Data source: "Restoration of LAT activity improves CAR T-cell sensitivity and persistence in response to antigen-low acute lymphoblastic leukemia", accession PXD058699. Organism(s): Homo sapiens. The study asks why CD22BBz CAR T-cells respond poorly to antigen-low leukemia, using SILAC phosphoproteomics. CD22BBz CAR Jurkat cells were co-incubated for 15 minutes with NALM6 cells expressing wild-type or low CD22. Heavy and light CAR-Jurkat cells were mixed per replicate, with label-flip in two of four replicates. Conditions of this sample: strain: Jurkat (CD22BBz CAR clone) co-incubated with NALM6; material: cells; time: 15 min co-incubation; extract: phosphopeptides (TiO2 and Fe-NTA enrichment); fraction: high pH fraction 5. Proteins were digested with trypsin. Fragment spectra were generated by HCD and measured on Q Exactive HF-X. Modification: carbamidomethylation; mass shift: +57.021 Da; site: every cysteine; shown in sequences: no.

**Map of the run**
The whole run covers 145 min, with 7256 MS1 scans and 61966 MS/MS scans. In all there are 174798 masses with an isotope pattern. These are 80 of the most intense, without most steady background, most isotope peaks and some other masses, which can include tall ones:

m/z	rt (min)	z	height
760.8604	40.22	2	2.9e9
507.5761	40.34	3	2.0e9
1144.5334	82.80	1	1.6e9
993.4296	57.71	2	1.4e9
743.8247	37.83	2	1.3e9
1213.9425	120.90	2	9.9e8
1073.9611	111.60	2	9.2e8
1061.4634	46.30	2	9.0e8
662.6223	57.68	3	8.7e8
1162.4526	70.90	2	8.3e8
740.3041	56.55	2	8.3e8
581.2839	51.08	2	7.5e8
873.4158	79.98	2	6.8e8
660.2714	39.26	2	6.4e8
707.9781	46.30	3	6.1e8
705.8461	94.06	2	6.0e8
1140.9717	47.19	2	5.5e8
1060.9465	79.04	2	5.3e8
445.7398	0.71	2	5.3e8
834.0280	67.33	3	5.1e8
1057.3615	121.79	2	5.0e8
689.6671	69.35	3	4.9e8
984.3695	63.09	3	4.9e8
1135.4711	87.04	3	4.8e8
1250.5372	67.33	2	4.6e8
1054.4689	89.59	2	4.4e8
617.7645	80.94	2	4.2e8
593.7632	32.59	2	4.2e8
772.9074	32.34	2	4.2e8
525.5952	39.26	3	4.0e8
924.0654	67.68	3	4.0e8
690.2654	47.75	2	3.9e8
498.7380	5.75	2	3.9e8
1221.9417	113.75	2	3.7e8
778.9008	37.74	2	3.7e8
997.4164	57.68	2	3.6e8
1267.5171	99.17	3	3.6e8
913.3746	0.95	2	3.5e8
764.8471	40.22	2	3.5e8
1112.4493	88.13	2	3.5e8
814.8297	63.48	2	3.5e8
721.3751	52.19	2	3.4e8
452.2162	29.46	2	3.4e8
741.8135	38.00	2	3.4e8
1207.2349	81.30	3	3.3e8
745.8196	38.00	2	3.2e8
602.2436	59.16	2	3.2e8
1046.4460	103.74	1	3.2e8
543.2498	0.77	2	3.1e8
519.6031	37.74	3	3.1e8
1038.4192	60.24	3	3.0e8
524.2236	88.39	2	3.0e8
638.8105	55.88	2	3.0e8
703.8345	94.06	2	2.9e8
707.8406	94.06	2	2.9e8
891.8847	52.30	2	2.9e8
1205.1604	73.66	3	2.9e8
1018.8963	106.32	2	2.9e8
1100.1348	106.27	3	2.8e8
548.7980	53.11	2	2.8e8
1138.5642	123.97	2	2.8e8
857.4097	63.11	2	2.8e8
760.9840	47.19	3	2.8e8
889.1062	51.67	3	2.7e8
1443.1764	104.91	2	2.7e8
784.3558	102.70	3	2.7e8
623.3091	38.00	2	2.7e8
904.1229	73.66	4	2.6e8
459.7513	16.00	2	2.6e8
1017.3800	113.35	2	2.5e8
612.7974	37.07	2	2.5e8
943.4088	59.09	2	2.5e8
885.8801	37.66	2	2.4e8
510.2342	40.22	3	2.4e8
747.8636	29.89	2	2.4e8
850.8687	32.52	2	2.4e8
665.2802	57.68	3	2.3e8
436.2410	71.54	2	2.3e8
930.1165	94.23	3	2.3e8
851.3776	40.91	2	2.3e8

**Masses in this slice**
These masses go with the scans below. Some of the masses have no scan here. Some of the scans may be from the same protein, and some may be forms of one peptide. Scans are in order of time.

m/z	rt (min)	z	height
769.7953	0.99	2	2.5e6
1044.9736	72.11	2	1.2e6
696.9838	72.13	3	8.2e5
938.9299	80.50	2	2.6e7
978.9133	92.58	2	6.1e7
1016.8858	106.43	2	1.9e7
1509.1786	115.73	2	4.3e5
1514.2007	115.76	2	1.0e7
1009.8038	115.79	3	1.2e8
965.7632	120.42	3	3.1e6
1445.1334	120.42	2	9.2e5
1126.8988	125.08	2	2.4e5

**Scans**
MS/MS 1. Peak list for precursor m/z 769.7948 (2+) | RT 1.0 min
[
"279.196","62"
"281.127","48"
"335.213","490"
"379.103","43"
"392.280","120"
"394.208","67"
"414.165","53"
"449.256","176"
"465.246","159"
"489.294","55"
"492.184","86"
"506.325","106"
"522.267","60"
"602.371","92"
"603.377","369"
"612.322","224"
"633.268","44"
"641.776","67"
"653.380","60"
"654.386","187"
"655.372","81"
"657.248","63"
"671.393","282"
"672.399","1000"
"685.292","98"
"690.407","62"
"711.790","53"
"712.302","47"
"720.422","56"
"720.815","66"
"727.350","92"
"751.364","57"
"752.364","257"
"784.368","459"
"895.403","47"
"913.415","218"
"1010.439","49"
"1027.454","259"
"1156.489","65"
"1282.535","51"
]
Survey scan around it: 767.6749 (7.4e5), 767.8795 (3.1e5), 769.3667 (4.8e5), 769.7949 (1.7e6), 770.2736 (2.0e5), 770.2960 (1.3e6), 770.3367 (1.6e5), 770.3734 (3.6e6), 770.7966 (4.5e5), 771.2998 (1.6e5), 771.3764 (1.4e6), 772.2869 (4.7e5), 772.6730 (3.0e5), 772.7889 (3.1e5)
Identified fragments: [(335.213, "y3+"), (449.256, "y4+"), (612.322, "y5+"), (727.350, "y6+"), (784.368, "y7+"), (913.415, "y8+"), (1027.454, "y9+"), (1156.489, "y10+"), (895.403, "y8-H2O+"), (1010.439, "y9-NH3+"), (1282.535, "y12-H3PO4+"), (641.776, "y12-H3PO4++"), (685.292, "y13-H3PO4++"), (414.165, "b5-H3PO4+"), (657.248, "b7-H3PO4+"), (720.815, "precursor-H3PO4++")]
Leading candidate: ASGS[Phospho]ENEGDYNPGR[Label:13C(6)]
Match probability: 0.90
Alternative assignments: AS[Phospho]GSENEGDYNPGR[Label:13C(6)] (0.10)
From: DNA topoisomerase 2-beta (TOP2B, Q02880)

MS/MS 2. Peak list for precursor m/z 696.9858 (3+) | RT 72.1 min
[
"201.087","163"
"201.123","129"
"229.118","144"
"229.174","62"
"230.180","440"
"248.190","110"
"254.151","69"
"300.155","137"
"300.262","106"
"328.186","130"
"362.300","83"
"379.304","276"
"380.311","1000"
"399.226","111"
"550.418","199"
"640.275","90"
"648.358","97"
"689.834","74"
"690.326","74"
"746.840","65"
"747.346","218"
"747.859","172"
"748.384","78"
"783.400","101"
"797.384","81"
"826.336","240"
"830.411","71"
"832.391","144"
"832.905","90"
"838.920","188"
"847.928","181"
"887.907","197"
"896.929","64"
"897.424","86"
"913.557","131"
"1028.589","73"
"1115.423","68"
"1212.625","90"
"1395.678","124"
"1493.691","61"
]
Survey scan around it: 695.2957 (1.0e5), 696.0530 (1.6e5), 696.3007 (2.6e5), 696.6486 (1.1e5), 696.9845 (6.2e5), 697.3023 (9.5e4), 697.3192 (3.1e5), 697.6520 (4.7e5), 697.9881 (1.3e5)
Identified fragments: [(380.311, "y3+"), (550.418, "y5+"), (913.557, "y8+"), (1028.589, "y9+"), (328.186, "b3+"), (399.226, "b4+"), (362.300, "y3-H2O+"), (1212.625, "y11-H3PO4+"), (690.326, "y12-H3PO4++"), (1493.691, "y13-H3PO4+"), (747.346, "y13-H3PO4++"), (832.391, "y15-H3PO4++"), (896.929, "y16-H3PO4++"), (300.155, "int(VEA)"), (897.424, "y16-H3PO4++ 13C")]
Leading candidate: VVEAVNS[Phospho]DS[Phospho]DSEFGIPK[Label:2H(4)]K[Label:2H(4)]
Match probability: 0.98
Alternative assignments: none
From: DNA topoisomerase 2-beta (TOP2B, Q02880)

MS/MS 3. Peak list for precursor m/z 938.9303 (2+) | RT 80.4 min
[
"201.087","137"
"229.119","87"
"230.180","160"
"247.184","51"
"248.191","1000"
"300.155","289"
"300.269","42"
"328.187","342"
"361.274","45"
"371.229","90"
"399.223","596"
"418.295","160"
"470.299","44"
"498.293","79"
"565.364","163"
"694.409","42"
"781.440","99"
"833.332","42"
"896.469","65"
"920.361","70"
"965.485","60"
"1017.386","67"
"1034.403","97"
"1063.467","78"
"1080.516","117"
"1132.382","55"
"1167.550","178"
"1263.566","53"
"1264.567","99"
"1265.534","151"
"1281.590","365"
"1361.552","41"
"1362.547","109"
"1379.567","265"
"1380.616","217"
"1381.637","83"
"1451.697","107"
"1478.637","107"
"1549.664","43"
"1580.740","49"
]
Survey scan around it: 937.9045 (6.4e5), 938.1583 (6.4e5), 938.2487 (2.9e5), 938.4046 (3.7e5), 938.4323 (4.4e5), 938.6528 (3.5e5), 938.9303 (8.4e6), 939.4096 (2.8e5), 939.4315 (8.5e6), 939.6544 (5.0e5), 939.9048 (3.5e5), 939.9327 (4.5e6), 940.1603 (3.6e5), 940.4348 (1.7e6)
Identified fragments: [(248.191, "y2+"), (361.274, "y3+"), (418.295, "y4+"), (565.364, "y5+"), (694.409, "y6+"), (781.440, "y7+"), (896.469, "y8+"), (1063.467, "y9+"), (1265.534, "y11+"), (1379.567, "y12+"), (1478.637, "y13+"), (1549.664, "y14+"), (328.187, "b3+"), (399.223, "b4+"), (498.293, "b5+"), (230.180, "y2-H2O+"), (965.485, "y9-H3PO4+"), (1080.516, "y10-H3PO4+"), (1167.550, "y11-H3PO4+"), (1281.590, "y12-H3PO4+"), (1361.552, "y12-H2O+"), (1362.547, "y12-NH3+"), (1451.697, "y14-H3PO4+"), (1580.740, "y15-H3PO4+"), (371.229, "a4+"), (470.299, "a5+"), (201.087, "int(EA)"), (229.119, "int(VE)"), (300.155, "int(VEA)")]
Leading candidate: VVEAVNSDS[Phospho]DSEFGIPK[Label:2H(4)]
Match probability: 0.98
Alternative assignments: none
From: DNA topoisomerase 2-beta (TOP2B, Q02880)

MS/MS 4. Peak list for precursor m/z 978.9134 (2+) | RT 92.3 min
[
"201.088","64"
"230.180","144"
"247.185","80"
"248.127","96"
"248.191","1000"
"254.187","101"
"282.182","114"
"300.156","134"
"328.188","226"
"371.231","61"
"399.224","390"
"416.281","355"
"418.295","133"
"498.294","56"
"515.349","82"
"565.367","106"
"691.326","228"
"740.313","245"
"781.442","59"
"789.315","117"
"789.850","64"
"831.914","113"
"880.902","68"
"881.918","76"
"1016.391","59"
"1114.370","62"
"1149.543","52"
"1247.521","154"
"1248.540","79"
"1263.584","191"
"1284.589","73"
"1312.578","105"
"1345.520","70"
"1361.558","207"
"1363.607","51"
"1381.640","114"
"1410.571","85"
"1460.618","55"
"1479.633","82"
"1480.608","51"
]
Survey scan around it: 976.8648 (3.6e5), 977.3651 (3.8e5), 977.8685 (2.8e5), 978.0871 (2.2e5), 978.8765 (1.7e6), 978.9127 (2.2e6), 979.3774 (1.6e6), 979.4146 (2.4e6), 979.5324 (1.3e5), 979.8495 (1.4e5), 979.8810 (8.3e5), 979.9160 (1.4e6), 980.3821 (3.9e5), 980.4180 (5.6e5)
Relative to scan 3, the neutral mass is about 79.97 Da heavier. Recurring here: that scan's b3+, b4+, b5+, y2+, y4+, y5+ and y7+.
Identified fragments: [(248.191, "y2+"), (418.295, "y4+"), (565.367, "y5+"), (781.442, "y7+"), (328.188, "b3+"), (399.224, "b4+"), (498.294, "b5+"), (230.180, "y2-H2O+"), (1247.521, "y11-H3PO4+"), (1361.558, "y12-H3PO4+"), (1460.618, "y13-H3PO4+"), (371.231, "a4+"), (201.088, "int(EA)"), (300.156, "int(VEA)")]
Leading candidate: VVEAVNS[Phospho]DS[Phospho]DSEFGIPK[Label:2H(4)]
Match probability: 0.90
Alternative assignments: VVEAVNS[Phospho]DSDS[Phospho]EFGIPK[Label:2H(4)] (0.05)
From: DNA topoisomerase 2-beta (TOP2B, Q02880)

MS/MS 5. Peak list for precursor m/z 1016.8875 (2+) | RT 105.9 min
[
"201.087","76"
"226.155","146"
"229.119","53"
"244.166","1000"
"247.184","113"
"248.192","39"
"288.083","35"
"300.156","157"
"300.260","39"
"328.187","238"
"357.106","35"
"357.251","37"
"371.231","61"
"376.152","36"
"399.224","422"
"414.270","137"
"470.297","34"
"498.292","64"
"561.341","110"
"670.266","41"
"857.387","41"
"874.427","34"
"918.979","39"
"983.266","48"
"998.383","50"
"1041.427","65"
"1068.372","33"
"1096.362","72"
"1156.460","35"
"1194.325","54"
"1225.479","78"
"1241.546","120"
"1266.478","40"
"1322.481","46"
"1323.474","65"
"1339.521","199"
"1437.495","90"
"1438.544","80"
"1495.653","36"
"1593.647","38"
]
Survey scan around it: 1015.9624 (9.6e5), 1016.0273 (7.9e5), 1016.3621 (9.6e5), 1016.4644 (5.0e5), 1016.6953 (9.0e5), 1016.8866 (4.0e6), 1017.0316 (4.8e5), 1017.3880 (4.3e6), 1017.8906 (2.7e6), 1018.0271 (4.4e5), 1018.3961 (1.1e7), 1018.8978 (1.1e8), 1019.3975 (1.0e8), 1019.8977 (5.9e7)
Against scan 4, this peptide measures about 75.95 Da heavier. The peaks in common include that scan's b3+, b4+ and b5+. Moved by the same mass: that scan's y7+ to 857.387.
Identified fragments: [(244.166, "y2+"), (357.251, "y3+"), (414.270, "y4+"), (561.341, "y5+"), (857.387, "y7+"), (328.187, "b3+"), (399.224, "b4+"), (498.292, "b5+"), (226.155, "y2-H2O+"), (874.427, "y8-H3PO4+"), (1041.427, "y9-H3PO4+"), (1156.460, "y10-H3PO4+"), (1437.495, "y12-H3PO4+"), (371.231, "a4+"), (470.297, "a5+"), (201.087, "int(EA)"), (229.119, "int(VE)"), (300.156, "int(VEA)")]
Leading candidate: VVEAVNS[Phospho]DS[Phospho]DS[Phospho]EFGIPK
Match probability: 0.98
Alternative assignments: none
From: DNA topoisomerase 2-beta (TOP2B, Q02880)

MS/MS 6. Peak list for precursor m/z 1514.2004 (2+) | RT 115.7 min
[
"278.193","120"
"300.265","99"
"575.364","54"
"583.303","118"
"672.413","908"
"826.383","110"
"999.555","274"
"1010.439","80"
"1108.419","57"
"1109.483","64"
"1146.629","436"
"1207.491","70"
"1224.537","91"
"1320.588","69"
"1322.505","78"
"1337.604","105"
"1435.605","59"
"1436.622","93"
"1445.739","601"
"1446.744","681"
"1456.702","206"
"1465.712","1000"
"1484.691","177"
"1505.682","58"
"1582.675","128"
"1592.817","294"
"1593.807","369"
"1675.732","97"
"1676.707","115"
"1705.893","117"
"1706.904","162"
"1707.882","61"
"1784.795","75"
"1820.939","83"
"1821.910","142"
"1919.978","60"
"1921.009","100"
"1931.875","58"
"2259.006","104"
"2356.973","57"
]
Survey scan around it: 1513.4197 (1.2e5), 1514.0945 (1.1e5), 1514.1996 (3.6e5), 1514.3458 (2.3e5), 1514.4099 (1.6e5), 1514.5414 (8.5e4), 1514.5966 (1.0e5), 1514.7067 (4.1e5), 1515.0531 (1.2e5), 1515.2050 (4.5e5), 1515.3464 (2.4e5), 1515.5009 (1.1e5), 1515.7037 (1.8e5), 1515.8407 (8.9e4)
Identified fragments: [(278.193, "y2+"), (575.364, "y5+"), (672.413, "y6+"), (999.555, "y9+"), (1146.629, "y10+"), (1445.739, "y13+"), (1592.817, "y14+"), (1705.893, "y15+"), (1820.939, "y16+"), (1919.978, "y17+"), (583.303, "b5+"), (826.383, "b7+"), (1108.419, "b9+"), (1207.491, "b10+"), (1322.505, "b11+"), (1435.605, "b12+"), (1582.675, "b13+"), (1010.439, "b9-H3PO4+"), (1109.483, "b10-H3PO4+"), (1224.537, "b11-H3PO4+"), (1337.604, "b12-H3PO4+"), (1484.691, "b13-H3PO4+"), (1505.682, "precursor-NH3++"), (1446.744, "y13+ 13C"), (1593.807, "y14+ 13C"), (1706.904, "y15+ 13C")]
Leading candidate: K[Label:2H(4)]TSFDQDS[Phospho]DVDIFPSDFPTEPPSLPR[Label:13C(6)]
Match probability: 0.90
Alternative assignments: none
From: DNA topoisomerase 2-beta (TOP2B, Q02880)

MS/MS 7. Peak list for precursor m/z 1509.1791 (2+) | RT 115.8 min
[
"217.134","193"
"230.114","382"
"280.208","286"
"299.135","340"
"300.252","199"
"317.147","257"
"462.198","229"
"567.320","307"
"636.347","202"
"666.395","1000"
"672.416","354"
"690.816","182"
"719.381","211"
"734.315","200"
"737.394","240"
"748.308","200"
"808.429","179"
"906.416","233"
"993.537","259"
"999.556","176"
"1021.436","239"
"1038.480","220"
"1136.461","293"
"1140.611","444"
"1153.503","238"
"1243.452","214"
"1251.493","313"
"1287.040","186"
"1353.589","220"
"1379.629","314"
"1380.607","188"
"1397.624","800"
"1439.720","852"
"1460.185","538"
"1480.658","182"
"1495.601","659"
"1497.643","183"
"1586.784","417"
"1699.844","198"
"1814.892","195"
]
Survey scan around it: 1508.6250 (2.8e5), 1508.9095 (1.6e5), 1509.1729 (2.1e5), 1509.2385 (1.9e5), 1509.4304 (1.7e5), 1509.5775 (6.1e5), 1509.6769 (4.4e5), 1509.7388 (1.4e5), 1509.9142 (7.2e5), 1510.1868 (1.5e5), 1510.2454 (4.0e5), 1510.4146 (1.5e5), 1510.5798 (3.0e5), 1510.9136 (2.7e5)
Identified fragments: [(666.395, "y6+"), (993.537, "y9+"), (1140.611, "y10+"), (1439.720, "y13+"), (1586.784, "y14+"), (1814.892, "y16+"), (1480.658, "b13-H3PO4+"), (1460.185, "precursor-H3PO4++")]
Leading candidate: KTSFDQDS[Phospho]DVDIFPSDFPTEPPSLPR
Match probability: 0.45
Alternative assignments: KTS[Phospho]FDQDSDVDIFPSDFPTEPPSLPR (0.30); KT[Phospho]SFDQDSDVDIFPSDFPTEPPSLPR (0.15)
From: DNA topoisomerase 2-beta (TOP2B, Q02880)

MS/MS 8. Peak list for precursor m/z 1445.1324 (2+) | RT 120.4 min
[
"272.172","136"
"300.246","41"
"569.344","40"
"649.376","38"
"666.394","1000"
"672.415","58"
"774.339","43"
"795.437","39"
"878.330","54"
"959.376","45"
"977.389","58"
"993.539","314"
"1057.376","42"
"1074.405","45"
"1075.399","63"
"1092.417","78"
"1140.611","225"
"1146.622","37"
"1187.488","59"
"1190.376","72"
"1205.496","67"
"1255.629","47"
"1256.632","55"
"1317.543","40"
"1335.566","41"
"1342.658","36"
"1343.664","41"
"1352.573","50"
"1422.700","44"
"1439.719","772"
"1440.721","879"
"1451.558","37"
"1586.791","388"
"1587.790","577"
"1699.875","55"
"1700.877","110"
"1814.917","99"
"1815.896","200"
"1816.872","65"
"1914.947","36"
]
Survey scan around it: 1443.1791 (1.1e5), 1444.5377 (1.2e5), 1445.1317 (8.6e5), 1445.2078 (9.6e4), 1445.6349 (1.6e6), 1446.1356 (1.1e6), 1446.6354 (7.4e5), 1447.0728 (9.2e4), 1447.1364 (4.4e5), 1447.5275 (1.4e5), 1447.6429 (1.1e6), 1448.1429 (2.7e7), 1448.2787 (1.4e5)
Identified fragments: [(272.172, "y2+"), (569.344, "y5+"), (666.394, "y6+"), (795.437, "y7+"), (993.539, "y9+"), (1140.611, "y10+"), (1255.629, "y11+"), (1342.658, "y12+"), (1439.719, "y13+"), (1586.791, "y14+"), (1699.875, "y15+"), (1814.917, "y16+"), (1190.376, "b10+"), (649.376, "y6-NH3+"), (1422.700, "y13-NH3+"), (878.330, "b8-H3PO4+"), (977.389, "b9-H3PO4+"), (1092.417, "b10-H3PO4+"), (1205.496, "b11-H3PO4+"), (1352.573, "b12-H3PO4+"), (1256.632, "y11+ 13C"), (1343.664, "y12+ 13C"), (1440.721, "y13+ 13C"), (1587.790, "y14+ 13C"), (1700.877, "y15+ 13C")]
Leading candidate: TSFDQDS[Phospho]DVDIFPSDFPTEPPSLPR
Match probability: 0.45
Alternative assignments: T[Phospho]SFDQDSDVDIFPSDFPTEPPSLPR (0.30); TS[Phospho]FDQDSDVDIFPSDFPTEPPSLPR (0.20)
From: DNA topoisomerase 2-beta (TOP2B, Q02880)

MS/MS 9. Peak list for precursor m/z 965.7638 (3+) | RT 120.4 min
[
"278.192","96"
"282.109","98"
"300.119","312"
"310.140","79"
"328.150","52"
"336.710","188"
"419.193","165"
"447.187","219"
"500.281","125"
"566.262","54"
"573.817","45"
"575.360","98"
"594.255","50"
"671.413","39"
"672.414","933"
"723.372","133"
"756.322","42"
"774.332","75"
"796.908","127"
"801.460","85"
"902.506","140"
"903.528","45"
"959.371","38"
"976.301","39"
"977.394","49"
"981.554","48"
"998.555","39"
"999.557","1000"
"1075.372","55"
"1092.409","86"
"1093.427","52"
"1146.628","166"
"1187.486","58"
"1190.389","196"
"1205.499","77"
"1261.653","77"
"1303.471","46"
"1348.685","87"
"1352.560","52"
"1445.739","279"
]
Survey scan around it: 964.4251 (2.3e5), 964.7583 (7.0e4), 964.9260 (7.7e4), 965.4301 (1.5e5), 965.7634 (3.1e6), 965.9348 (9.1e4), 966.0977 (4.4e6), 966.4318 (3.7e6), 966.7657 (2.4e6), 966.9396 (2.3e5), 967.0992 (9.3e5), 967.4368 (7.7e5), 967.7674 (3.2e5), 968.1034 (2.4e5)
Identified fragments: [(278.192, "y2+"), (575.360, "y5+"), (672.414, "y6+"), (336.710, "y6++"), (801.460, "y7+"), (902.506, "y8+"), (999.557, "y9+"), (500.281, "y9++"), (1146.628, "y10+"), (573.817, "y10++"), (1261.653, "y11+"), (1348.685, "y12+"), (1445.739, "y13+"), (723.372, "y13++"), (796.908, "y14++"), (976.301, "b8+"), (1075.372, "b9+"), (1190.389, "b10+"), (1303.471, "b11+"), (981.554, "y9-H2O+"), (977.394, "b9-H3PO4+"), (1092.409, "b10-H3PO4+"), (1205.499, "b11-H3PO4+"), (1352.560, "b12-H3PO4+"), (282.109, "int(PSD-H2O)"), (300.119, "int(PSD)"), (310.140, "int(PTE-H2O)"), (328.150, "int(PTE)"), (447.187, "int(FPSD)")]
Leading candidate: TS[Phospho]FDQDSDVDIFPSDFPTEPPSLPR[Label:13C(6)]
Match probability: 0.40
Alternative assignments: TSFDQDS[Phospho]DVDIFPSDFPTEPPSLPR[Label:13C(6)] (0.30); T[Phospho]SFDQDSDVDIFPSDFPTEPPSLPR[Label:13C(6)] (0.30)
From: DNA topoisomerase 2-beta (TOP2B, Q02880)

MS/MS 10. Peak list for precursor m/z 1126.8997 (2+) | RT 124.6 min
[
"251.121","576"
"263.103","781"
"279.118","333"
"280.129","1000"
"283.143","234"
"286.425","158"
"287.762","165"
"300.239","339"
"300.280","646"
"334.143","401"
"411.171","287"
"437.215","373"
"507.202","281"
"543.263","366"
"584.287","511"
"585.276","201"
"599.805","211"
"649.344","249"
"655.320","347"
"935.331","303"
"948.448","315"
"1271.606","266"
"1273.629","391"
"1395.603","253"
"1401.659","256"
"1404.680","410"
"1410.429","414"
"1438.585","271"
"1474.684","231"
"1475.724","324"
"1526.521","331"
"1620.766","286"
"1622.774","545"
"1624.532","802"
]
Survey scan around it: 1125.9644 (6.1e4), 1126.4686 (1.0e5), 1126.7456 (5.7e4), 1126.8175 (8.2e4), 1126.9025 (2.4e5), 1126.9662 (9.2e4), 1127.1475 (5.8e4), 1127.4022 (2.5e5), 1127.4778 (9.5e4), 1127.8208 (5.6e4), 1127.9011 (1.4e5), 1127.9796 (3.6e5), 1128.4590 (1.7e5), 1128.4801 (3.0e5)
Identified fragments: [(280.129, "y2+"), (411.171, "y3+"), (1410.429, "b11+"), (1624.532, "b13+"), (263.103, "y2-NH3+"), (1526.521, "b13-H3PO4+"), (283.143, "a2+"), (334.143, "int(DFA)")]
Leading candidate: YFAES[Phospho]DEEEDDVDFAMFN
Match probability: 0.60
Alternative assignments: another sequence or form (0.40)
From: DNA topoisomerase 2-beta (TOP2B, Q02880), if the peptide is right

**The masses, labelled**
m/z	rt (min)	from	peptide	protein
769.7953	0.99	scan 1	ASGS[Phospho]ENEGDYNPGR[Label:13C(6)] (site uncertain)	TOP2B
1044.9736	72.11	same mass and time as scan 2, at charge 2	VVEAVNS[Phospho]DS[Phospho]DSEFGIPK[Label:2H(4)]K[Label:2H(4)]	TOP2B
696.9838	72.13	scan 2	VVEAVNS[Phospho]DS[Phospho]DSEFGIPK[Label:2H(4)]K[Label:2H(4)]	TOP2B
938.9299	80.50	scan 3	VVEAVNSDS[Phospho]DSEFGIPK[Label:2H(4)]	TOP2B
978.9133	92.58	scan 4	VVEAVNS[Phospho]DS[Phospho]DSEFGIPK[Label:2H(4)] (site uncertain)	TOP2B
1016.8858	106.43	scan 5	VVEAVNS[Phospho]DS[Phospho]DS[Phospho]EFGIPK	TOP2B
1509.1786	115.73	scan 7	KTSFDQDS[Phospho]DVDIFPSDFPTEPPSLPR (site uncertain)	TOP2B
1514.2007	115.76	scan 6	K[Label:2H(4)]TSFDQDS[Phospho]DVDIFPSDFPTEPPSLPR[Label:13C(6)]	TOP2B
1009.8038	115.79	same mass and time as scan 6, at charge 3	K[Label:2H(4)]TSFDQDS[Phospho]DVDIFPSDFPTEPPSLPR[Label:13C(6)]	TOP2B
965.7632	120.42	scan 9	TS[Phospho]FDQDSDVDIFPSDFPTEPPSLPR[Label:13C(6)] (site uncertain)	TOP2B
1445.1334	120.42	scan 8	TSFDQDS[Phospho]DVDIFPSDFPTEPPSLPR (site uncertain)	TOP2B
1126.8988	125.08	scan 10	YFAES[Phospho]DEEEDDVDFAMFN (uncertain)	TOP2B, if the peptide is right

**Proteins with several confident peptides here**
- Scans 1, 2, 3, 4, 5, 6, 7, 8 and 9: 5 peptides of DNA topoisomerase 2-beta (TOP2B, Q02880). These scans cover residues 1516-1533, 1549-1562 and 1574-1599 of its 1626 residues. Scan 10 may belong here too.